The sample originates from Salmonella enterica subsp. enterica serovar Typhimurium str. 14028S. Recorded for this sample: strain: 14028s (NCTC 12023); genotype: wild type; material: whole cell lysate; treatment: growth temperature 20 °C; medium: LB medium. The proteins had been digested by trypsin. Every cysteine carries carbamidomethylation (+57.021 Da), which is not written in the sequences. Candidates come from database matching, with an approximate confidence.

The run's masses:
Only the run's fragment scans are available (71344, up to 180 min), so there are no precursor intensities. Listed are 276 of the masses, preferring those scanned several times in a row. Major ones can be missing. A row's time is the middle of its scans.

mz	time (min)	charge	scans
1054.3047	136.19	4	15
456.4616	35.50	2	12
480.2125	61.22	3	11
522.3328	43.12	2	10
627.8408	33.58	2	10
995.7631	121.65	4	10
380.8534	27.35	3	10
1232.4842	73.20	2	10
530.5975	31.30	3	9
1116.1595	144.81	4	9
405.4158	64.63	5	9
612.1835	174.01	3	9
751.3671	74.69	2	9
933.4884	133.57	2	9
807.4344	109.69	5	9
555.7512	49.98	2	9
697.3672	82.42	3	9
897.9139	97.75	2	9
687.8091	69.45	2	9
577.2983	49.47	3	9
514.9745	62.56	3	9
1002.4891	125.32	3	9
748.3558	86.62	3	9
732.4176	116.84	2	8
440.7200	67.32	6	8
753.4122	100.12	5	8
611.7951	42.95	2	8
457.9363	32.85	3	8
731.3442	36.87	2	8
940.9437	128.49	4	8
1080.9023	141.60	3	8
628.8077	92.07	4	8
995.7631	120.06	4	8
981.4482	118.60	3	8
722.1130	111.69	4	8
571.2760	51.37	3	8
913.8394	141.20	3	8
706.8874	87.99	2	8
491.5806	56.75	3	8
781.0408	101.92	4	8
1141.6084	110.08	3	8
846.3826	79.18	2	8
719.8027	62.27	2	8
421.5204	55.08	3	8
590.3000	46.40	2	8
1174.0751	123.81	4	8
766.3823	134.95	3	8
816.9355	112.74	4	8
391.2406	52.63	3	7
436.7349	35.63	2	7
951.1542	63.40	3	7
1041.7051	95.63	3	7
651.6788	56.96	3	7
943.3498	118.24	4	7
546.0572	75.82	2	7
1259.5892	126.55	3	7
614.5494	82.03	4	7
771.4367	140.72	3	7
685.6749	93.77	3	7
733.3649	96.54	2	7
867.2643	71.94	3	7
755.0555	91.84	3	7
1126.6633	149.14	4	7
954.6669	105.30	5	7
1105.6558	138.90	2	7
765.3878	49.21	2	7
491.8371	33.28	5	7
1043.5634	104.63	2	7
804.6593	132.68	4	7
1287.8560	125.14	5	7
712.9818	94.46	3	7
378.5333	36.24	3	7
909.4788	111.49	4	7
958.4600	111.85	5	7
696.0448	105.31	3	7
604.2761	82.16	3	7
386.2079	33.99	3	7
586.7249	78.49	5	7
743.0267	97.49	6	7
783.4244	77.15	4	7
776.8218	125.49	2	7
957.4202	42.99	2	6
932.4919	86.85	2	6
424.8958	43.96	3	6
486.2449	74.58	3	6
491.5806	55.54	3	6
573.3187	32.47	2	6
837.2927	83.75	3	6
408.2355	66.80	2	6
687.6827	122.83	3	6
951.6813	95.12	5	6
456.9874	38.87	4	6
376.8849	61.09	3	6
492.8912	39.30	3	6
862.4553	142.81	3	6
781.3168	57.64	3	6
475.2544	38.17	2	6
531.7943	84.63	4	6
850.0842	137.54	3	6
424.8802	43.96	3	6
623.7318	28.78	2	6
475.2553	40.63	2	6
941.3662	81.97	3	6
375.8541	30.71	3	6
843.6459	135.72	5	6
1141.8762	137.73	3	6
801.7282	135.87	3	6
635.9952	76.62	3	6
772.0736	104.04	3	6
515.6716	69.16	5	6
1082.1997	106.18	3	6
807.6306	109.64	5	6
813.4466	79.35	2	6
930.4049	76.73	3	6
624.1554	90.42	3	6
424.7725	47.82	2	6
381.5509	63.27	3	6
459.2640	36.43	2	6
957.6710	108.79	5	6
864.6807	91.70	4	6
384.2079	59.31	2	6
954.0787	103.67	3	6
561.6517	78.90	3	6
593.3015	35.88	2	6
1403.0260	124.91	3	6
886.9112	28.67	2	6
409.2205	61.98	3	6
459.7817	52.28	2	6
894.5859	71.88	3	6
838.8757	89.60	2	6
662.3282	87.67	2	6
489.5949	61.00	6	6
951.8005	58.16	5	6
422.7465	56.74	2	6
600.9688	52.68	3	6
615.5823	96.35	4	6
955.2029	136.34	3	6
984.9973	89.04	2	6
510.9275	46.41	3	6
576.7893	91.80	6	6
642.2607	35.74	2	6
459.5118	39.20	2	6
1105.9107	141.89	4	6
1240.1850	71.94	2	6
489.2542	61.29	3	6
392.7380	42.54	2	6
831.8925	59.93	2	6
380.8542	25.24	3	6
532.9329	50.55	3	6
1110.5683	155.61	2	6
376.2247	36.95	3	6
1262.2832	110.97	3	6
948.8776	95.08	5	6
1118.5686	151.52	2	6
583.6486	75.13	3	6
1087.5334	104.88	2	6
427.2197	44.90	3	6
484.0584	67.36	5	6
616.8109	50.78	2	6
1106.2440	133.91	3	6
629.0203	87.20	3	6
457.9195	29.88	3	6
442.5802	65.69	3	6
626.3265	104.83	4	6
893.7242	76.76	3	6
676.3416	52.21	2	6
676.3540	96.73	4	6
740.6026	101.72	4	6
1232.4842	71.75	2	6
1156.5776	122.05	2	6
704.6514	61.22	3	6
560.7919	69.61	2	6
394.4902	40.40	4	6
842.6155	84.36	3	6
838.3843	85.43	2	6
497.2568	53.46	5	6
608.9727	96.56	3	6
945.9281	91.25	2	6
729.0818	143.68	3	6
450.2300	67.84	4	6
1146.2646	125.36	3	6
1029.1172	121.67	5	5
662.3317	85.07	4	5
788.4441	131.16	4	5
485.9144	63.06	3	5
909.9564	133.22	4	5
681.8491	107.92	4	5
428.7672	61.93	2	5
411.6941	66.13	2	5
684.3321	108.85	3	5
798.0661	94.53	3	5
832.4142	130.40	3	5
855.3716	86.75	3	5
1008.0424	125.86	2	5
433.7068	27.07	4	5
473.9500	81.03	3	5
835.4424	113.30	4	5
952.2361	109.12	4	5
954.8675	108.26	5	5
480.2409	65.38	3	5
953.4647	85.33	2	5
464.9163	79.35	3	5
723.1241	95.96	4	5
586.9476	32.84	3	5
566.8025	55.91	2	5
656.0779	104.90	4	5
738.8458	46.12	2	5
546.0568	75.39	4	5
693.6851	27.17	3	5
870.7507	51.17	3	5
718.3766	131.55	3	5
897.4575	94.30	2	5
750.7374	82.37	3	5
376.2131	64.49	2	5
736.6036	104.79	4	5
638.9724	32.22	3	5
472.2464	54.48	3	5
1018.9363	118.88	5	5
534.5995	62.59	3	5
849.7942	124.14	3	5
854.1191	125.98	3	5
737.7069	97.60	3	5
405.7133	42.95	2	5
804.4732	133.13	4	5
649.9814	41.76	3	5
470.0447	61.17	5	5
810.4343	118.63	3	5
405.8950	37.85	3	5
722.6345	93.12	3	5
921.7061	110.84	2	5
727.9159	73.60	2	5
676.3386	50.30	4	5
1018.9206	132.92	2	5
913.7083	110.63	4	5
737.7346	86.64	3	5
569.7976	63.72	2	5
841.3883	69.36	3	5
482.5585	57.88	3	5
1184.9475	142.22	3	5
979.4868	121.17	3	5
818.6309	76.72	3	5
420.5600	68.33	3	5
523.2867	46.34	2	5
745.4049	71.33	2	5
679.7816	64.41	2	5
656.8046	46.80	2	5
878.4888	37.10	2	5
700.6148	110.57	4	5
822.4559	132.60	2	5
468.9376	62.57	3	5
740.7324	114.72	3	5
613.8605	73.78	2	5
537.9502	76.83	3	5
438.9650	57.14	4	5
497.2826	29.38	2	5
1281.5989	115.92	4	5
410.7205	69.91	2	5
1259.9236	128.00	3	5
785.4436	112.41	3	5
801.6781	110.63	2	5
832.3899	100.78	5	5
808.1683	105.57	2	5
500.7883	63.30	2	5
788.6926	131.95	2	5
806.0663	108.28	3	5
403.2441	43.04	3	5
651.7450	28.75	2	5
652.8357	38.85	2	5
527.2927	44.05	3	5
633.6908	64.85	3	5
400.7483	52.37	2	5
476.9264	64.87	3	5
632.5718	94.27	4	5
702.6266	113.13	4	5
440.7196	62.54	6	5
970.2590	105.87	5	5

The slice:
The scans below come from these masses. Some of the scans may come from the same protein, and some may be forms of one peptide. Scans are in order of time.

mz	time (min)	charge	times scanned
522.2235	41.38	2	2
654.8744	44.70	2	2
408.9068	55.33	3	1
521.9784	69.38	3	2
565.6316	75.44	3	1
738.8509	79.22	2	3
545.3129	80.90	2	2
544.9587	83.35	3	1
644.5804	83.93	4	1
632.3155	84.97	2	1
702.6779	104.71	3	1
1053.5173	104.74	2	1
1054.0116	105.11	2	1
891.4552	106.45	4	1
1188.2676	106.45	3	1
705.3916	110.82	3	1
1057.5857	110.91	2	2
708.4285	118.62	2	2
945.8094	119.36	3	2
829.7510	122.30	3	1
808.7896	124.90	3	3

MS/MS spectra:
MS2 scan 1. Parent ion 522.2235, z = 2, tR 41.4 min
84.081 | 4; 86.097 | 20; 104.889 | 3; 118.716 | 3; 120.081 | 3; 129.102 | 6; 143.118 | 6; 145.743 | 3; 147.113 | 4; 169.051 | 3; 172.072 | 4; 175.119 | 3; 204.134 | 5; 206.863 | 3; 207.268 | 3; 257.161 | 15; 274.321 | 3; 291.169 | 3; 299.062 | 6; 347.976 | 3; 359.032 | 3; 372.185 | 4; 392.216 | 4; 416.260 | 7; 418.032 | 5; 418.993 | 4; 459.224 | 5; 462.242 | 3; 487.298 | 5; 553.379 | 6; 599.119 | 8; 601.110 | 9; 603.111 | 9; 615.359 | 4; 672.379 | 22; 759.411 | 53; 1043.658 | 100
Potential peptides: no reliable match

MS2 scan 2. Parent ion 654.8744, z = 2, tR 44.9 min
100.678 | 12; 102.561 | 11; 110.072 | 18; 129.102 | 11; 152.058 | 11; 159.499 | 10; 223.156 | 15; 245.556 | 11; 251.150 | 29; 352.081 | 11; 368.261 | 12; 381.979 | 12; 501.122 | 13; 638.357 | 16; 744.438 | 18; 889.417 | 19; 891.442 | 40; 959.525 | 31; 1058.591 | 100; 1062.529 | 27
Potential peptides:
1. HLVSQSAQVIAR | 0.90
Protein: N-acetylmannosamine kinase (nanK, Q8ZLQ8)
Fragment ions:
100.678 | 12 <unknown>; 102.561 | 11 <unknown>; 110.072 | 18 <H immonium>; 129.102 | 11 <unknown>; 152.058 | 11 <unknown>; 159.499 | 10 <unknown>; 223.156 | 15 <a2>; 245.556 | 11 <unknown>; 251.150 | 29 <b2>; 352.081 | 11 <unknown>; 368.261 | 12 <unknown>; 381.979 | 12 <unknown>; 501.122 | 13 <unknown>; 638.357 | 16 <unknown>; 744.438 | 18 <y7>; 889.417 | 19 <unknown>; 891.442 | 40 <unknown>; 959.525 | 31 <y9>; 1058.591 | 100 <y10>; 1062.529 | 27 <unknown>

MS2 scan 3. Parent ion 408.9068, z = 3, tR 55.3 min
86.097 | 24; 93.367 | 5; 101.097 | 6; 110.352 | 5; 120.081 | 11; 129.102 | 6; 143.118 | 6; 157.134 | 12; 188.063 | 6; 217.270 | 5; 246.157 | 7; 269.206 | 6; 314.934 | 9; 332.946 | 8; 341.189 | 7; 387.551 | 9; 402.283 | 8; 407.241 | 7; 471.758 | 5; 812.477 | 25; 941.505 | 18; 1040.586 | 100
Potential peptides:
1. ALVEPLRAEAR | 0.90
Protein: N-acetylmannosamine kinase (nanK, Q8ZLQ8)
Fragment ions:
86.097 | 24 <L/I immonium>; 93.367 | 5 <unknown>; 101.097 | 6 <unknown>; 110.352 | 5 <unknown>; 120.081 | 11 <unknown>; 129.102 | 6 <unknown>; 143.118 | 6 <unknown>; 157.134 | 12 <a2>; 188.063 | 6 <unknown>; 217.270 | 5 <unknown>; 246.157 | 7 <y2>; 269.206 | 6 <unknown>; 314.934 | 9 <unknown>; 332.946 | 8 <unknown>; 341.189 | 7 <unknown>; 387.551 | 9 <unknown>; 402.283 | 8 <unknown>; 407.241 | 7 <unknown>; 471.758 | 5 <unknown>; 812.477 | 25 <y7>; 941.505 | 18 <y8>; 1040.586 | 100 <y9>

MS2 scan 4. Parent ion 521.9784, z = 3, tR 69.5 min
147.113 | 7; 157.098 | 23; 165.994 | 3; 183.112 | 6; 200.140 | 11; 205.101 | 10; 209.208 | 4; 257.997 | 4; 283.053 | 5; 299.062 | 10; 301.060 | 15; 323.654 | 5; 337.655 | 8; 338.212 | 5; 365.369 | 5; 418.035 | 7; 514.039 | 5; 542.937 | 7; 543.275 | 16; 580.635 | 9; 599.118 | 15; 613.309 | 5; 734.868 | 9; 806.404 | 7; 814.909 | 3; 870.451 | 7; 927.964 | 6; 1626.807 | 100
Potential peptides: unidentified

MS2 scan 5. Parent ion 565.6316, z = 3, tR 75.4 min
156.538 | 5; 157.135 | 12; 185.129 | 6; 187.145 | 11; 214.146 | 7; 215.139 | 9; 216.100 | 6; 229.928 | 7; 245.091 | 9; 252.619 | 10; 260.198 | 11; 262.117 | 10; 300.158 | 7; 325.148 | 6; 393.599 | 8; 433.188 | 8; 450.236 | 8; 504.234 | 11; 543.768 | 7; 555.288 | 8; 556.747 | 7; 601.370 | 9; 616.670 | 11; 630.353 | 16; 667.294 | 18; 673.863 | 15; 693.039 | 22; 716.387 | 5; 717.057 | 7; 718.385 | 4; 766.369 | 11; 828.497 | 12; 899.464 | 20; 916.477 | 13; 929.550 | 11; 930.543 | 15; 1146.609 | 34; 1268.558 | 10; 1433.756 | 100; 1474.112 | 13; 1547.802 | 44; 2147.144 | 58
Potential peptides:
1. FNSSLSEDGQRLTLK | 0.99
Protein: Acetyltransferase component of pyruvate dehydrogenase complex (aceF, A0A0F6AWU9)
Fragment ions:
156.538 | 5 <unknown>; 157.135 | 12 <unknown>; 185.129 | 6 <unknown>; 187.145 | 11 <int LT-CO>; 214.146 | 7 <unknown>; 215.139 | 9 <int LT>; 216.100 | 6 <unknown>; 229.928 | 7 <unknown>; 245.091 | 9 <b2-NH3>; 252.619 | 10 <unknown>; 260.198 | 11 <y2>; 262.117 | 10 <b2>; 300.158 | 7 <unknown>; 325.148 | 6 <unknown>; 393.599 | 8 <unknown>; 433.188 | 8 <unknown>; 450.236 | 8 <unknown>; 504.234 | 11 <unknown>; 543.768 | 7 <unknown>; 555.288 | 8 <unknown>; 556.747 | 7 <unknown>; 601.370 | 9 <unknown>; 616.670 | 11 <unknown>; 630.353 | 16 <y11²⁺>; 667.294 | 18 <unknown>; 673.863 | 15 <y12²⁺>; 693.039 | 22 <unknown>; 716.387 | 5 <unknown>; 717.057 | 7 <unknown>; 718.385 | 4 <unknown>; 766.369 | 11 <b14-NH3²⁺>; 828.497 | 12 <unknown>; 899.464 | 20 <unknown>; 916.477 | 13 <unknown>; 929.550 | 11 <unknown>; 930.543 | 15 <y8>; 1146.609 | 34 <y10>; 1268.558 | 10 <unknown>; 1433.756 | 100 <y13>; 1474.112 | 13 <unknown>; 1547.802 | 44 <y14>; 2147.144 | 58 <unknown>
Probably co-isolated: HHQTYVTNLNNLIK, charge 3, m/z 565.64; its peaks: b4 504.23, y5 601.37, b5 667.29, y7 828.50

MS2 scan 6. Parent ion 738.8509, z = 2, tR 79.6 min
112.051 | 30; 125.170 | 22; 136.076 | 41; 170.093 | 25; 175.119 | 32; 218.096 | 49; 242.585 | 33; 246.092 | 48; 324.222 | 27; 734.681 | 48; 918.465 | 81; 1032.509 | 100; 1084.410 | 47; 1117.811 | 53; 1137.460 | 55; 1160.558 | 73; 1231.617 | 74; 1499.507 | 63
Potential peptides:
1. NMAQNEQEMLIR | 0.90
Protein: Anti-adapter protein IraP (iraP, Q7CR46)
Fragment ions:
112.051 | 30 <unknown>; 125.170 | 22 <unknown>; 136.076 | 41 <unknown>; 170.093 | 25 <unknown>; 175.119 | 32 <y1>; 218.096 | 49 <a2>; 242.585 | 33 <unknown>; 246.092 | 48 <b2>; 324.222 | 27 <unknown>; 734.681 | 48 <unknown>; 918.465 | 81 <y7>; 1032.509 | 100 <y8>; 1084.410 | 47 <unknown>; 1117.811 | 53 <unknown>; 1137.460 | 55 <unknown>; 1160.558 | 73 <y9>; 1231.617 | 74 <y10>; 1499.507 | 63 <unknown>

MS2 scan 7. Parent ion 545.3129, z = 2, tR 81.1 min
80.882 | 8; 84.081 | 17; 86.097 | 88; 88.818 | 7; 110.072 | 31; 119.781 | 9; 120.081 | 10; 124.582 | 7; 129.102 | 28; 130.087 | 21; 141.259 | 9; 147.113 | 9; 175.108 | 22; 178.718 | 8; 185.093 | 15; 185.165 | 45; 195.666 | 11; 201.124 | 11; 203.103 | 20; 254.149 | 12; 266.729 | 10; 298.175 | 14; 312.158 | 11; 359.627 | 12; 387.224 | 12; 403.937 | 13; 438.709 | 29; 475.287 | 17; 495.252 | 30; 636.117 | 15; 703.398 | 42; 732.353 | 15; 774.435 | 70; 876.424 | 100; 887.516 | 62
Potential peptides:
1. TTLAIDIGGTK | 0.99
Protein: N-acetylmannosamine kinase (nanK, Q8ZLQ8)
Fragment ions:
80.882 | 8 <unknown>; 84.081 | 17 <K-NH3 immonium>; 86.097 | 88 <L/I immonium>; 88.818 | 7 <unknown>; 110.072 | 31 <unknown>; 119.781 | 9 <unknown>; 120.081 | 10 <unknown>; 124.582 | 7 <unknown>; 129.102 | 28 <y1-H2O>; 130.087 | 21 <y1-NH3>; 141.259 | 9 <unknown>; 147.113 | 9 <y1>; 175.108 | 22 <a2>; 178.718 | 8 <unknown>; 185.093 | 15 <b2-H2O>; 185.165 | 45 <unknown>; 195.666 | 11 <unknown>; 201.124 | 11 <unknown>; 203.103 | 20 <b2>; 254.149 | 12 <unknown>; 266.729 | 10 <unknown>; 298.175 | 14 <b3-H2O>; 312.158 | 11 <unknown>; 359.627 | 12 <unknown>; 387.224 | 12 <b4>; 403.937 | 13 <unknown>; 438.709 | 29 <unknown>; 475.287 | 17 <y5>; 495.252 | 30 <unknown>; 636.117 | 15 <unknown>; 703.398 | 42 <y7>; 732.353 | 15 <unknown>; 774.435 | 70 <y8>; 876.424 | 100 <unknown>; 887.516 | 62 <y9>

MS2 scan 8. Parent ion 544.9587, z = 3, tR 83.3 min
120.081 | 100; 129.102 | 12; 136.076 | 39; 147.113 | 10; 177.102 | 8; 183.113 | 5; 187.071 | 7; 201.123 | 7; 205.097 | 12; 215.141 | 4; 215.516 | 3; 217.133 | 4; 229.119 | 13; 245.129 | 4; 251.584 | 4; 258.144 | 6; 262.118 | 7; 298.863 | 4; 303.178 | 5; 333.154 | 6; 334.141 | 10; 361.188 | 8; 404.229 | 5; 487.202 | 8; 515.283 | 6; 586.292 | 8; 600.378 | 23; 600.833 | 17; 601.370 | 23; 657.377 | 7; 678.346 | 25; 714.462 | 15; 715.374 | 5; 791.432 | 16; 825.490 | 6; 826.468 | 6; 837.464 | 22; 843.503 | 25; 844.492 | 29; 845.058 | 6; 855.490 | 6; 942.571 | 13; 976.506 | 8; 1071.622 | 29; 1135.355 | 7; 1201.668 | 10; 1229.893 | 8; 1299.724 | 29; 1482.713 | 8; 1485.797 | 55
Potential peptides:
1. FGEVEEVELGRIQK | 0.99
Protein: Acetyltransferase component of pyruvate dehydrogenase complex (aceF, A0A0F6AWU9)
Fragment ions:
120.081 | 100 <F immonium>; 129.102 | 12 <y1-H2O>; 136.076 | 39 <unknown>; 147.113 | 10 <y1>; 177.102 | 8 <a2>; 183.113 | 5 <unknown>; 187.071 | 7 <int GE>; 201.123 | 7 <int EV-CO>; 205.097 | 12 <b2>; 215.141 | 4 <unknown>; 215.516 | 3 <unknown>; 217.133 | 4 <unknown>; 229.119 | 13 <int EV>; 245.129 | 4 <unknown>; 251.584 | 4 <unknown>; 258.144 | 6 <y2-NH3>; 262.118 | 7 <unknown>; 298.863 | 4 <unknown>; 303.178 | 5 <unknown>; 333.154 | 6 <unknown>; 334.141 | 10 <b3>; 361.188 | 8 <unknown>; 404.229 | 5 <unknown>; 487.202 | 8 <int EVEE>; 515.283 | 6 <unknown>; 586.292 | 8 <unknown>; 600.378 | 23 <unknown>; 600.833 | 17 <y10²⁺>; 601.370 | 23 <y5>; 657.377 | 7 <unknown>; 678.346 | 25 <unknown>; 714.462 | 15 <y6>; 715.374 | 5 <unknown>; 791.432 | 16 <unknown>; 825.490 | 6 <y7-H2O>; 826.468 | 6 <y7-NH3>; 837.464 | 22 <unknown>; 843.503 | 25 <y7>; 844.492 | 29 <unknown>; 845.058 | 6 <unknown>; 855.490 | 6 <unknown>; 942.571 | 13 <y8>; 976.506 | 8 <unknown>; 1071.622 | 29 <y9>; 1135.355 | 7 <unknown>; 1201.668 | 10 <unknown>; 1229.893 | 8 <unknown>; 1299.724 | 29 <y11>; 1482.713 | 8 <unknown>; 1485.797 | 55 <y13>
Probably co-isolated: KGSIEYIPFPDKLK, charge 3, m/z 545.65; its peaks: b5 515.28, b6 678.35, b7 791.43, y7 844.49

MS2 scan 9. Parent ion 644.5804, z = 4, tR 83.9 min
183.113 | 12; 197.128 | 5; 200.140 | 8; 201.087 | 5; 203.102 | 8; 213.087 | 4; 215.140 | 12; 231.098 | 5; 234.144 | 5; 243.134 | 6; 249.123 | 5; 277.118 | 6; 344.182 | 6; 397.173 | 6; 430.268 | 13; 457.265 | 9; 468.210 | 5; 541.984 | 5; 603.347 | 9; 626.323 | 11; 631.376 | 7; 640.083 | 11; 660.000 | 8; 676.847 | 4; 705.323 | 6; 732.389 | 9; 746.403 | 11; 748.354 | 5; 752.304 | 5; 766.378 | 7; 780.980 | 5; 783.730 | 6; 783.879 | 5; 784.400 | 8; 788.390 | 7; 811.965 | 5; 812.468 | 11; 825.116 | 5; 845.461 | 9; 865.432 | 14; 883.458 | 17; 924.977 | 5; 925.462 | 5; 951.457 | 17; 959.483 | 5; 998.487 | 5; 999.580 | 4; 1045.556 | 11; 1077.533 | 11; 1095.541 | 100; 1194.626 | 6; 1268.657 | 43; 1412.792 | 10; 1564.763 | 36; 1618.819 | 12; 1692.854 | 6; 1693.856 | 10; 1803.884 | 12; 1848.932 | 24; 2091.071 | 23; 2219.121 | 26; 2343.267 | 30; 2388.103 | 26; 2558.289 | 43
Potential peptides:
1. QVEGALEGVKPDASVPDHDTELLR | 0.99
Protein: Anti-adapter protein IraP (iraP, Q7CR46)
Fragment ions:
183.113 | 12 <unknown>; 197.128 | 5 <int VP>; 200.140 | 8 <a2>; 201.087 | 5 <unknown>; 203.102 | 8 <unknown>; 213.087 | 4 <int PD>; 215.140 | 12 <int LE-CO>; 231.098 | 5 <unknown>; 234.144 | 5 <unknown>; 243.134 | 6 <int LE>; 249.123 | 5 <unknown>; 277.118 | 6 <unknown>; 344.182 | 6 <int TEL>; 397.173 | 6 <b4-NH3>; 430.268 | 13 <unknown>; 457.265 | 9 <int TELL>; 468.210 | 5 <b5-NH3>; 541.984 | 5 <unknown>; 603.347 | 9 <unknown>; 626.323 | 11 <unknown>; 631.376 | 7 <y5>; 640.083 | 11 <precursor-H2O⁴⁺>; 660.000 | 8 <y18³⁺>; 676.847 | 4 <y12²⁺>; 705.323 | 6 <unknown>; 732.389 | 9 <unknown>; 746.403 | 11 <y6>; 748.354 | 5 <unknown>; 752.304 | 5 <unknown>; 766.378 | 7 <b8-H2O>; 780.980 | 5 <unknown>; 783.730 | 6 <unknown>; 783.879 | 5 <unknown>; 784.400 | 8 <unknown>; 788.390 | 7 <unknown>; 811.965 | 5 <unknown>; 812.468 | 11 <unknown>; 825.116 | 5 <unknown>; 845.461 | 9 <unknown>; 865.432 | 14 <b9-H2O>; 883.458 | 17 <b9>; 924.977 | 5 <y17²⁺>; 925.462 | 5 <unknown>; 951.457 | 17 <unknown>; 959.483 | 5 <unknown>; 998.487 | 5 <y8>; 999.580 | 4 <unknown>; 1045.556 | 11 <unknown>; 1077.533 | 11 <y9-H2O>; 1095.541 | 100 <y9>; 1194.626 | 6 <y10>; 1268.657 | 43 <unknown>; 1412.792 | 10 <unknown>; 1564.763 | 36 <y14>; 1618.819 | 12 <unknown>; 1692.854 | 6 <b17>; 1693.856 | 10 <b17+i>; 1803.884 | 12 <unknown>; 1848.932 | 24 <y17>; 2091.071 | 23 <y19>; 2219.121 | 26 <y21>; 2343.267 | 30 <unknown>; 2388.103 | 26 <unknown>; 2558.289 | 43 <unknown>
Probably co-isolated: TENTRVSYPIYHIDNIVKPVSK, charge 4, m/z 644.10; its peaks: b2 231.10, y2 234.14, y4 430.27, b7 788.39, b8 951.46, y9 999.58, y12 1412.79, y20 2343.27

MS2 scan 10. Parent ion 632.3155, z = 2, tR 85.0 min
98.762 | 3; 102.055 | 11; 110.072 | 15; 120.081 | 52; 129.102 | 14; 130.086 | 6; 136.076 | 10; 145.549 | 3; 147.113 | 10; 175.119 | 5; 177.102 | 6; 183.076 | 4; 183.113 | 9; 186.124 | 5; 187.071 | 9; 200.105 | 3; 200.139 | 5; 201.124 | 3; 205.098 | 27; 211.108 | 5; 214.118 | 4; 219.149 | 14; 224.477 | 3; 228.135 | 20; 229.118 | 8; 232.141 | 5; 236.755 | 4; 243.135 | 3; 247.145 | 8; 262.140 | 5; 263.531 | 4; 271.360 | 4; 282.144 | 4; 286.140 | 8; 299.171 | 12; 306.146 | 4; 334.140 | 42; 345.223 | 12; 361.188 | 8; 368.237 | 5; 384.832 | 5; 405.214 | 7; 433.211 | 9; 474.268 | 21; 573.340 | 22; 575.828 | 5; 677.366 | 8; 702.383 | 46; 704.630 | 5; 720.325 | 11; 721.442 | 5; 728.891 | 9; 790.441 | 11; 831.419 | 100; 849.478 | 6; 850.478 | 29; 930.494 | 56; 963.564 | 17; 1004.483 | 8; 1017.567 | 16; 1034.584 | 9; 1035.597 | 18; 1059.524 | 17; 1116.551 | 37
Against scan 8, this peptide measures about 369.24 Da lighter. Shared peaks include that scan's b2 and b3. Shifted by that mass: that scan's y6 to 345.22 (y3 here), y7 to 474.27 (y4 here), y8 to 573.34 (y5 here), y9 to 702.38 (y6 here), y11 to 930.49 (y8 here).
Potential peptides:
1. FGEVEEVELGR | 0.99
Protein: Acetyltransferase component of pyruvate dehydrogenase complex (aceF, A0A0F6AWU9)
Fragment ions:
98.762 | 3 <unknown>; 102.055 | 11 <E immonium>; 110.072 | 15 <unknown>; 120.081 | 52 <F immonium>; 129.102 | 14 <unknown>; 130.086 | 6 <unknown>; 136.076 | 10 <unknown>; 145.549 | 3 <unknown>; 147.113 | 10 <unknown>; 175.119 | 5 <y1>; 177.102 | 6 <a2>; 183.076 | 4 <unknown>; 183.113 | 9 <unknown>; 186.124 | 5 <unknown>; 187.071 | 9 <int GE>; 200.105 | 3 <unknown>; 200.139 | 5 <unknown>; 201.124 | 3 <int EV-CO>; 205.098 | 27 <b2>; 211.108 | 5 <int EV-H2O>; 214.118 | 4 <unknown>; 219.149 | 14 <unknown>; 224.477 | 3 <unknown>; 228.135 | 20 <unknown>; 229.118 | 8 <int EV>; 232.141 | 5 <y2>; 236.755 | 4 <unknown>; 243.135 | 3 <int EL>; 247.145 | 8 <unknown>; 262.140 | 5 <unknown>; 263.531 | 4 <unknown>; 271.360 | 4 <unknown>; 282.144 | 4 <unknown>; 286.140 | 8 <int GEV>; 299.171 | 12 <unknown>; 306.146 | 4 <a3>; 334.140 | 42 <b3>; 345.223 | 12 <y3>; 361.188 | 8 <unknown>; 368.237 | 5 <unknown>; 384.832 | 5 <unknown>; 405.214 | 7 <a4>; 433.211 | 9 <b4>; 474.268 | 21 <y4>; 573.340 | 22 <y5>; 575.828 | 5 <unknown>; 677.366 | 8 <unknown>; 702.383 | 46 <y6>; 704.630 | 5 <unknown>; 720.325 | 11 <unknown>; 721.442 | 5 <unknown>; 728.891 | 9 <unknown>; 790.441 | 11 <unknown>; 831.419 | 100 <y7>; 849.478 | 6 <unknown>; 850.478 | 29 <unknown>; 930.494 | 56 <y8>; 963.564 | 17 <unknown>; 1004.483 | 8 <unknown>; 1017.567 | 16 <unknown>; 1034.584 | 9 <unknown>; 1035.597 | 18 <unknown>; 1059.524 | 17 <y9>; 1116.551 | 37 <y10>

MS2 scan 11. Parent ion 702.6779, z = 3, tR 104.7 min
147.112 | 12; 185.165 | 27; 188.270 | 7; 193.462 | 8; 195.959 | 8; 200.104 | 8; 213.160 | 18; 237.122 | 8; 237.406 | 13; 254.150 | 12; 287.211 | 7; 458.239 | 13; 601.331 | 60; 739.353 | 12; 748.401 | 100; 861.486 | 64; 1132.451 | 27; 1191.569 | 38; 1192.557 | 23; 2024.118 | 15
Potential peptides:
1. ATVEGCEQADAILFGSVGGPK | 0.90
Protein: 3-isopropylmalate dehydrogenase (leuB, P37412)
Fragment ions:
147.112 | 12 <y1>; 185.165 | 27 <unknown>; 188.270 | 7 <unknown>; 193.462 | 8 <unknown>; 195.959 | 8 <unknown>; 200.104 | 8 <int QA>; 213.160 | 18 <unknown>; 237.122 | 8 <unknown>; 237.406 | 13 <unknown>; 254.150 | 12 <b3-H2O>; 287.211 | 7 <unknown>; 458.239 | 13 <unknown>; 601.331 | 60 <y7>; 739.353 | 12 <unknown>; 748.401 | 100 <y8>; 861.486 | 64 <y9>; 1132.451 | 27 <b11>; 1191.569 | 38 <unknown>; 1192.557 | 23 <unknown>; 2024.118 | 15 <unknown>

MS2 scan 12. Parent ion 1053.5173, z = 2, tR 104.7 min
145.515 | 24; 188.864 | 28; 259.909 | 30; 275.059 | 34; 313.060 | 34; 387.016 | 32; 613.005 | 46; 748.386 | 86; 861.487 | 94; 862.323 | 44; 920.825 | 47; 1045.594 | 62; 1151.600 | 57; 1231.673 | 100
Potential peptides:
1. ATVEGCEQADAILFGSVGGPK | 0.60
Protein: 3-isopropylmalate dehydrogenase (leuB, P37412), if the peptide is right
Fragment ions:
145.515 | 24 <unknown>; 188.864 | 28 <unknown>; 259.909 | 30 <unknown>; 275.059 | 34 <unknown>; 313.060 | 34 <unknown>; 387.016 | 32 <unknown>; 613.005 | 46 <unknown>; 748.386 | 86 <y8>; 861.487 | 94 <y9>; 862.323 | 44 <unknown>; 920.825 | 47 <unknown>; 1045.594 | 62 <y11>; 1151.600 | 57 <unknown>; 1231.673 | 100 <y13>

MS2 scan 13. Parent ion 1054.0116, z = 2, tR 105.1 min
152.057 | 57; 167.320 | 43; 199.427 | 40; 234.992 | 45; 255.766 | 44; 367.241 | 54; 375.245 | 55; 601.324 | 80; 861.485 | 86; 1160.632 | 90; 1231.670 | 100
Potential peptides:
1. ATVEGCEQADAILFGSVGGPK picked at isotope +1 | 0.60
Protein: 3-isopropylmalate dehydrogenase (leuB, P37412), if the peptide is right
Fragment ions:
152.057 | 57 <unknown>; 167.320 | 43 <unknown>; 199.427 | 40 <unknown>; 234.992 | 45 <unknown>; 255.766 | 44 <unknown>; 367.241 | 54 <unknown>; 375.245 | 55 <unknown>; 601.324 | 80 <y7>; 861.485 | 86 <y9>; 1160.632 | 90 <y12>; 1231.670 | 100 <y13>

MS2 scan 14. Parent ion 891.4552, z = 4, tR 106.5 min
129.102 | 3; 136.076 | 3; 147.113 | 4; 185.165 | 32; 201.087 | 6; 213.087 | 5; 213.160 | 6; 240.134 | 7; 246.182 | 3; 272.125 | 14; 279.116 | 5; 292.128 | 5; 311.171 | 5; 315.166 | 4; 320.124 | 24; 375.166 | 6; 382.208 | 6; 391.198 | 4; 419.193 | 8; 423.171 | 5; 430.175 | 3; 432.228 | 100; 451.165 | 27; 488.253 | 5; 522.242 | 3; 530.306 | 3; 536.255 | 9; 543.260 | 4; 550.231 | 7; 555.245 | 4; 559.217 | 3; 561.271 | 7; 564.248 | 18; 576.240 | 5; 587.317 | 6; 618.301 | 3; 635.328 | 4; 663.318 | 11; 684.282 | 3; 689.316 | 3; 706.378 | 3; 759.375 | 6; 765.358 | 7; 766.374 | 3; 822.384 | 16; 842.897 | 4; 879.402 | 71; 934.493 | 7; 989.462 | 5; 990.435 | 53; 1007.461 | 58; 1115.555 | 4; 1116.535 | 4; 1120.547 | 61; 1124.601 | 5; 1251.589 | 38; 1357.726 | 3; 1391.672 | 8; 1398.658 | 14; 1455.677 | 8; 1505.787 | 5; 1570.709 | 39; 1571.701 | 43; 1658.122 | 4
Potential peptides:
1. AEAAPAAAAPAAATGVKDVNVPDIGGDEVEVTEVMVK | 0.60
Protein: Acetyltransferase component of pyruvate dehydrogenase complex (aceF, A0A0F6AWU9), if the peptide is right
Fragment ions:
129.102 | 3 <y1-H2O>; 136.076 | 3 <unknown>; 147.113 | 4 <y1>; 185.165 | 32 <unknown>; 201.087 | 6 <b2>; 213.087 | 5 <unknown>; 213.160 | 6 <unknown>; 240.134 | 7 <unknown>; 246.182 | 3 <y2>; 272.125 | 14 <b3>; 279.116 | 5 <unknown>; 292.128 | 5 <unknown>; 311.171 | 5 <unknown>; 315.166 | 4 <unknown>; 320.124 | 24 <unknown>; 375.166 | 6 <unknown>; 382.208 | 6 <unknown>; 391.198 | 4 <unknown>; 419.193 | 8 <unknown>; 423.171 | 5 <unknown>; 430.175 | 3 <unknown>; 432.228 | 100 <unknown>; 451.165 | 27 <unknown>; 488.253 | 5 <unknown>; 522.242 | 3 <unknown>; 530.306 | 3 <unknown>; 536.255 | 9 <unknown>; 543.260 | 4 <unknown>; 550.231 | 7 <unknown>; 555.245 | 4 <unknown>; 559.217 | 3 <unknown>; 561.271 | 7 <unknown>; 564.248 | 18 <unknown>; 576.240 | 5 <unknown>; 587.317 | 6 <y5-H2O>; 618.301 | 3 <unknown>; 635.328 | 4 <unknown>; 663.318 | 11 <unknown>; 684.282 | 3 <unknown>; 689.316 | 3 <unknown>; 706.378 | 3 <y6>; 759.375 | 6 <unknown>; 765.358 | 7 <unknown>; 766.374 | 3 <unknown>; 822.384 | 16 <unknown>; 842.897 | 4 <unknown>; 879.402 | 71 <unknown>; 934.493 | 7 <y8>; 989.462 | 5 <unknown>; 990.435 | 53 <unknown>; 1007.461 | 58 <unknown>; 1115.555 | 4 <unknown>; 1116.535 | 4 <unknown>; 1120.547 | 61 <unknown>; 1124.601 | 5 <unknown>; 1251.589 | 38 <unknown>; 1357.726 | 3 <unknown>; 1391.672 | 8 <y13>; 1398.658 | 14 <unknown>; 1455.677 | 8 <unknown>; 1505.787 | 5 <unknown>; 1570.709 | 39 <unknown>; 1571.701 | 43 <unknown>; 1658.122 | 4 <unknown>

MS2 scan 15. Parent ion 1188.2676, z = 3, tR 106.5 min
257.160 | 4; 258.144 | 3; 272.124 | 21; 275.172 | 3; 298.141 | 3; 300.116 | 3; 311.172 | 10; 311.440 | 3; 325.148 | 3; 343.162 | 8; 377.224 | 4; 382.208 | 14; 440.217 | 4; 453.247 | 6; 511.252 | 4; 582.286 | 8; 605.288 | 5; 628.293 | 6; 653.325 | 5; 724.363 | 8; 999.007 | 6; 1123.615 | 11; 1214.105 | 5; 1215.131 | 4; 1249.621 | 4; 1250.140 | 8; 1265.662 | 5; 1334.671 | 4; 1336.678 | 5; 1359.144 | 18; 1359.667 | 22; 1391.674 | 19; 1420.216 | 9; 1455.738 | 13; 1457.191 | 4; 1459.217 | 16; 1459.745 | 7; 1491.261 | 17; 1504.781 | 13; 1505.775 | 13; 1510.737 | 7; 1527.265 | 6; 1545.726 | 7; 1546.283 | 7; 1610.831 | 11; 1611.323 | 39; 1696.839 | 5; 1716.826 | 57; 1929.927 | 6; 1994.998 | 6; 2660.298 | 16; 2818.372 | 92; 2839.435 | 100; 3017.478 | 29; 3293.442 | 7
Potential peptides:
1. AEAAPAAAAPAAATGVKDVNVPDIGGDEVEVTEVMVK | 0.90
Protein: Acetyltransferase component of pyruvate dehydrogenase complex (aceF, A0A0F6AWU9)
Fragment ions:
257.160 | 4 <unknown>; 258.144 | 3 <int TGV>; 272.124 | 21 <b3>; 275.172 | 3 <unknown>; 298.141 | 3 <unknown>; 300.116 | 3 <unknown>; 311.172 | 10 <int NVP>; 311.440 | 3 <unknown>; 325.148 | 3 <b4-H2O>; 343.162 | 8 <b4>; 377.224 | 4 <y3>; 382.208 | 14 <int PAAAA>; 440.217 | 4 <b5>; 453.247 | 6 <unknown>; 511.252 | 4 <b6>; 582.286 | 8 <b7>; 605.288 | 5 <unknown>; 628.293 | 6 <unknown>; 653.325 | 5 <b8>; 724.363 | 8 <b9>; 999.007 | 6 <unknown>; 1123.615 | 11 <unknown>; 1214.105 | 5 <unknown>; 1215.131 | 4 <unknown>; 1249.621 | 4 <unknown>; 1250.140 | 8 <unknown>; 1265.662 | 5 <unknown>; 1334.671 | 4 <y12>; 1336.678 | 5 <unknown>; 1359.144 | 18 <unknown>; 1359.667 | 22 <unknown>; 1391.674 | 19 <y13>; 1420.216 | 9 <y28²⁺>; 1455.738 | 13 <y29²⁺>; 1457.191 | 4 <unknown>; 1459.217 | 16 <unknown>; 1459.745 | 7 <unknown>; 1491.261 | 17 <y30²⁺>; 1504.781 | 13 <y14>; 1505.775 | 13 <y14+i>; 1510.737 | 7 <unknown>; 1527.265 | 6 <unknown>; 1545.726 | 7 <unknown>; 1546.283 | 7 <unknown>; 1610.831 | 11 <y33²⁺>; 1611.323 | 39 <y33²⁺+i>; 1696.839 | 5 <unknown>; 1716.826 | 57 <y16>; 1929.927 | 6 <y18>; 1994.998 | 6 <unknown>; 2660.298 | 16 <unknown>; 2818.372 | 92 <unknown>; 2839.435 | 100 <y28>; 3017.478 | 29 <unknown>; 3293.442 | 7 <unknown>

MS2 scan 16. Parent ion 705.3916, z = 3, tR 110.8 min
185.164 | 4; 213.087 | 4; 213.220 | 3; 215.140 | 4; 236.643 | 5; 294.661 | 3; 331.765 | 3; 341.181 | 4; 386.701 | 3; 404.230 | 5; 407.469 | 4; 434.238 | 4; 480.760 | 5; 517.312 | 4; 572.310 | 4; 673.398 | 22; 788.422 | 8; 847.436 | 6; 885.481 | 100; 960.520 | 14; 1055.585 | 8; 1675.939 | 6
Potential peptides:
1. VLTQGFGSGLVAVPDGVIQTR | 0.90
Protein: Kinase inhibitor protein (ybhB, A0A0F6AYU2)
Fragment ions:
185.164 | 4 <a2>; 213.087 | 4 <int PD>; 213.220 | 3 <unknown>; 215.140 | 4 <int LT>; 236.643 | 5 <unknown>; 294.661 | 3 <unknown>; 331.765 | 3 <unknown>; 341.181 | 4 <unknown>; 386.701 | 3 <unknown>; 404.230 | 5 <y3>; 407.469 | 4 <unknown>; 434.238 | 4 <y8-H2O²⁺>; 480.760 | 5 <unknown>; 517.312 | 4 <y4>; 572.310 | 4 <unknown>; 673.398 | 22 <y6>; 788.422 | 8 <y7>; 847.436 | 6 <b9>; 885.481 | 100 <y8>; 960.520 | 14 <b10>; 1055.585 | 8 <y10>; 1675.939 | 6 <unknown>

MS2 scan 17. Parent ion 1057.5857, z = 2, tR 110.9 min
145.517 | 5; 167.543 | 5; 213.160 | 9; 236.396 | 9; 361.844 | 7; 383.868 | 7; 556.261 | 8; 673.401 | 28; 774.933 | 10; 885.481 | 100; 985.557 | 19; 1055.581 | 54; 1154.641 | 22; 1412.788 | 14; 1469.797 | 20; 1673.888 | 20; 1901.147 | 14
Same neutral mass as scan 16, in a different charge state and at about the same time. The peaks in common include scan 16's y6, y8 and y10.
Potential peptides:
1. VLTQGFGSGLVAVPDGVIQTR | 0.90
Protein: Kinase inhibitor protein (ybhB, A0A0F6AYU2)
Fragment ions:
145.517 | 5 <unknown>; 167.543 | 5 <unknown>; 213.160 | 9 <b2>; 236.396 | 9 <unknown>; 361.844 | 7 <unknown>; 383.868 | 7 <unknown>; 556.261 | 8 <unknown>; 673.401 | 28 <y6>; 774.933 | 10 <unknown>; 885.481 | 100 <y8>; 985.557 | 19 <unknown>; 1055.581 | 54 <y10>; 1154.641 | 22 <unknown>; 1412.788 | 14 <unknown>; 1469.797 | 20 <unknown>; 1673.888 | 20 <unknown>; 1901.147 | 14 <unknown>

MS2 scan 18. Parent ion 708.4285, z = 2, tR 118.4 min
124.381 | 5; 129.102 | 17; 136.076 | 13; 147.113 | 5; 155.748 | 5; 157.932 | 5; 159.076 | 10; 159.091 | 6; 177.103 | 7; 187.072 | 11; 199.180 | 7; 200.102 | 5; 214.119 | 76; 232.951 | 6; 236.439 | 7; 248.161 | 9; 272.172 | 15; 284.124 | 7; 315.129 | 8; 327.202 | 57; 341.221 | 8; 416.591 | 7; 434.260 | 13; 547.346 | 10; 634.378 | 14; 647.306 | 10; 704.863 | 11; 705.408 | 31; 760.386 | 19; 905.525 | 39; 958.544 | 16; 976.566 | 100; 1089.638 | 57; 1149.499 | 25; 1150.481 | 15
Potential peptides:
1. VNLIASLASLSVTK | 0.99
Protein: Phosphatidylserine decarboxylase proenzyme (psd, Q8ZKB1)
Fragment ions:
124.381 | 5 <unknown>; 129.102 | 17 <y1-H2O>; 136.076 | 13 <unknown>; 147.113 | 5 <y1>; 155.748 | 5 <unknown>; 157.932 | 5 <unknown>; 159.076 | 10 <int AS>; 159.091 | 6 <unknown>; 177.103 | 7 <unknown>; 187.072 | 11 <unknown>; 199.180 | 7 <unknown>; 200.102 | 5 <unknown>; 214.119 | 76 <b2>; 232.951 | 6 <unknown>; 236.439 | 7 <unknown>; 248.161 | 9 <y2>; 272.172 | 15 <unknown>; 284.124 | 7 <unknown>; 315.129 | 8 <unknown>; 327.202 | 57 <b3>; 341.221 | 8 <unknown>; 416.591 | 7 <unknown>; 434.260 | 13 <y4>; 547.346 | 10 <y5>; 634.378 | 14 <y6>; 647.306 | 10 <unknown>; 704.863 | 11 <unknown>; 705.408 | 31 <y7>; 760.386 | 19 <unknown>; 905.525 | 39 <y9>; 958.544 | 16 <y10-H2O>; 976.566 | 100 <y10>; 1089.638 | 57 <y11>; 1149.499 | 25 <unknown>; 1150.481 | 15 <unknown>

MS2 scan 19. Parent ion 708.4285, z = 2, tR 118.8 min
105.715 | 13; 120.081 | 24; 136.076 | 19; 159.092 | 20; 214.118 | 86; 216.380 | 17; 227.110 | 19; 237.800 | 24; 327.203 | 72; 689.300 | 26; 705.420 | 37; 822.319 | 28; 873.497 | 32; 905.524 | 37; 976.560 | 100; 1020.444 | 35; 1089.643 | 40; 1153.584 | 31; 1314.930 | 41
Same precursor as scan 18 and at about the same time. Shared peaks include that scan's b2, b3, y7, y9, y10 and y11.
Potential peptides:
1. VNLIASLASLSVTK | 0.90
Protein: Phosphatidylserine decarboxylase proenzyme (psd, Q8ZKB1)
Fragment ions:
105.715 | 13 <unknown>; 120.081 | 24 <unknown>; 136.076 | 19 <unknown>; 159.092 | 20 <unknown>; 214.118 | 86 <b2>; 216.380 | 17 <unknown>; 227.110 | 19 <unknown>; 237.800 | 24 <unknown>; 327.203 | 72 <b3>; 689.300 | 26 <unknown>; 705.420 | 37 <y7>; 822.319 | 28 <unknown>; 873.497 | 32 <unknown>; 905.524 | 37 <y9>; 976.560 | 100 <y10>; 1020.444 | 35 <unknown>; 1089.643 | 40 <y11>; 1153.584 | 31 <unknown>; 1314.930 | 41 <unknown>

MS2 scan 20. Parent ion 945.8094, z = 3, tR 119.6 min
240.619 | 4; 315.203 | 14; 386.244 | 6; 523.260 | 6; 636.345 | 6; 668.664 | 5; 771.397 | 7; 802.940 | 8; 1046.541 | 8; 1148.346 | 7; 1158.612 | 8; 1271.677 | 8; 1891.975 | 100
Potential peptides:
1. VSVGDKTETGALIMIFDSAEGAADAAPAK | 0.60
Protein: Acetyltransferase component of pyruvate dehydrogenase complex (aceF, A0A0F6AWU9), if the peptide is right
Fragment ions:
240.619 | 4 <unknown>; 315.203 | 14 <y3>; 386.244 | 6 <y4>; 523.260 | 6 <b11²⁺>; 636.345 | 6 <b13²⁺>; 668.664 | 5 <unknown>; 771.397 | 7 <y9>; 802.940 | 8 <unknown>; 1046.541 | 8 <unknown>; 1148.346 | 7 <unknown>; 1158.612 | 8 <b12>; 1271.677 | 8 <b13>; 1891.975 | 100 <unknown>

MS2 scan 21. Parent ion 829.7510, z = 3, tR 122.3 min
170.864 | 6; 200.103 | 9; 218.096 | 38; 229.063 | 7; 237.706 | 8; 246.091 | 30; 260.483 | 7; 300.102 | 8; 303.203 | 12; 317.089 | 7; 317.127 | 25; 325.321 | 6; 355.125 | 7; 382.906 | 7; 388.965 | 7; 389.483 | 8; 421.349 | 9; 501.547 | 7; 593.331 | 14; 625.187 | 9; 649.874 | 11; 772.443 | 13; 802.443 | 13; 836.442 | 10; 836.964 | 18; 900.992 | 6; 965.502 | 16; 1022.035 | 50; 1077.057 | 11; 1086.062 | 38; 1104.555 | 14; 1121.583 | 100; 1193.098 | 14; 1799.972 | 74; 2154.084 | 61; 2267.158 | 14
Potential peptides:
1. NMAQNEQEMLIRQVEGALEGVK | 0.90
Protein: Anti-adapter protein IraP (iraP, Q7CR46)
Fragment ions:
170.864 | 6 <unknown>; 200.103 | 9 <int AQ>; 218.096 | 38 <a2>; 229.063 | 7 <b2-NH3>; 237.706 | 8 <unknown>; 246.091 | 30 <b2>; 260.483 | 7 <unknown>; 300.102 | 8 <b3-NH3>; 303.203 | 12 <y3>; 317.089 | 7 <unknown>; 317.127 | 25 <b3>; 325.321 | 6 <unknown>; 355.125 | 7 <unknown>; 382.906 | 7 <unknown>; 388.965 | 7 <unknown>; 389.483 | 8 <unknown>; 421.349 | 9 <unknown>; 501.547 | 7 <unknown>; 593.331 | 14 <y11²⁺>; 625.187 | 9 <unknown>; 649.874 | 11 <y12²⁺>; 772.443 | 13 <unknown>; 802.443 | 13 <y8>; 836.442 | 10 <unknown>; 836.964 | 18 <unknown>; 900.992 | 6 <unknown>; 965.502 | 16 <unknown>; 1022.035 | 50 <y18²⁺>; 1077.057 | 11 <y19-H2O²⁺>; 1086.062 | 38 <y19²⁺>; 1104.555 | 14 <unknown>; 1121.583 | 100 <y20²⁺>; 1193.098 | 14 <unknown>; 1799.972 | 74 <y16>; 2154.084 | 61 <y19-NH3>; 2267.158 | 14 <unknown>

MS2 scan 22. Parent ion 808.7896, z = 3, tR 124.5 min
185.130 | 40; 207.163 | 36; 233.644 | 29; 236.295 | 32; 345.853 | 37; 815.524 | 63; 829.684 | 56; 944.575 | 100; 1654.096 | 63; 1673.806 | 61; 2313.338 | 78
Potential peptides:
1. AIEIKVPDIGTDEVEITEILVK | 0.60
Protein: Acetyltransferase component of pyruvate dehydrogenase complex (aceF, A0A0F6AWU9), if the peptide is right
Fragment ions:
185.130 | 40 <b2>; 207.163 | 36 <unknown>; 233.644 | 29 <unknown>; 236.295 | 32 <unknown>; 345.853 | 37 <unknown>; 815.524 | 63 <y7>; 829.684 | 56 <unknown>; 944.575 | 100 <y8>; 1654.096 | 63 <unknown>; 1673.806 | 61 <unknown>; 2313.338 | 78 <unknown>

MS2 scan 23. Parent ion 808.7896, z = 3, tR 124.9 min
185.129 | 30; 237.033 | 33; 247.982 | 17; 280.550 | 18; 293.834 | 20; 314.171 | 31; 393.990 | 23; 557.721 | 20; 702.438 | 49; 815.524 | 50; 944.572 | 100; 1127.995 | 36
Potential peptides:
1. AIEIKVPDIGTDEVEITEILVK | 0.60
Protein: Acetyltransferase component of pyruvate dehydrogenase complex (aceF, A0A0F6AWU9), if the peptide is right
Fragment ions:
185.129 | 30 <b2>; 237.033 | 33 <unknown>; 247.982 | 17 <unknown>; 280.550 | 18 <unknown>; 293.834 | 20 <unknown>; 314.171 | 31 <b3>; 393.990 | 23 <unknown>; 557.721 | 20 <unknown>; 702.438 | 49 <y6>; 815.524 | 50 <y7>; 944.572 | 100 <y8>; 1127.995 | 36 <unknown>

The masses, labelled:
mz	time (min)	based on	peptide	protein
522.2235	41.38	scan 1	unassigned	-
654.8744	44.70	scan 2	HLVSQSAQVIAR	nanK
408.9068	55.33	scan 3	ALVEPLRAEAR	nanK
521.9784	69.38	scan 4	unassigned	-
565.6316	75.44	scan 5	FNSSLSEDGQRLTLK	aceF
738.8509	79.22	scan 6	NMAQNEQEMLIR	iraP
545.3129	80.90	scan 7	TTLAIDIGGTK	nanK
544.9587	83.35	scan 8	FGEVEEVELGRIQK	aceF
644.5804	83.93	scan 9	QVEGALEGVKPDASVPDHDTELLR	iraP
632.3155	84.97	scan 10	FGEVEEVELGR	aceF
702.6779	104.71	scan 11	ATVEGCEQADAILFGSVGGPK	leuB
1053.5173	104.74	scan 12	ATVEGCEQADAILFGSVGGPK (uncertain)	leuB, if the peptide is right
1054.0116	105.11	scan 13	ATVEGCEQADAILFGSVGGPK picked at isotope +1 (uncertain)	leuB, if the peptide is right
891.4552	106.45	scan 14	AEAAPAAAAPAAATGVKDVNVPDIGGDEVEVTEVMVK (uncertain)	aceF, if the peptide is right
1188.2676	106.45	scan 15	AEAAPAAAAPAAATGVKDVNVPDIGGDEVEVTEVMVK	aceF
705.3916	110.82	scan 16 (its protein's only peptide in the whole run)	VLTQGFGSGLVAVPDGVIQTR	ybhB (rests on one peptide)
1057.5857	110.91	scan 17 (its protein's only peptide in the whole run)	VLTQGFGSGLVAVPDGVIQTR	ybhB (rests on one peptide)
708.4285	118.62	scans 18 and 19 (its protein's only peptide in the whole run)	VNLIASLASLSVTK	psd (rests on one peptide)
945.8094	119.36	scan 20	VSVGDKTETGALIMIFDSAEGAADAAPAK (uncertain)	aceF, if the peptide is right
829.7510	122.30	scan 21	NMAQNEQEMLIRQVEGALEGVK	iraP
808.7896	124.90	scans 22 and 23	AIEIKVPDIGTDEVEITEILVK (uncertain)	aceF, if the peptide is right

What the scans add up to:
- Scans 2, 3 and 7: 3 peptides of N-acetylmannosamine kinase (nanK, Q8ZLQ8). These scans cover residues 2-12, 47-57 and 212-223 of its 291 residues.
- Scans 5, 8, 10 and 15: 4 peptides of Acetyltransferase component of pyruvate dehydrogenase complex (aceF, A0A0F6AWU9). These scans cover residues 191-227, 396-409 and 476-490 of its 629 residues. Scans 14, 20, 22 and 23 may belong here too.
- Scans 6, 9 and 21: 3 peptides of Anti-adapter protein IraP (iraP, Q7CR46). These scans cover residues 39-74 of its 86 residues.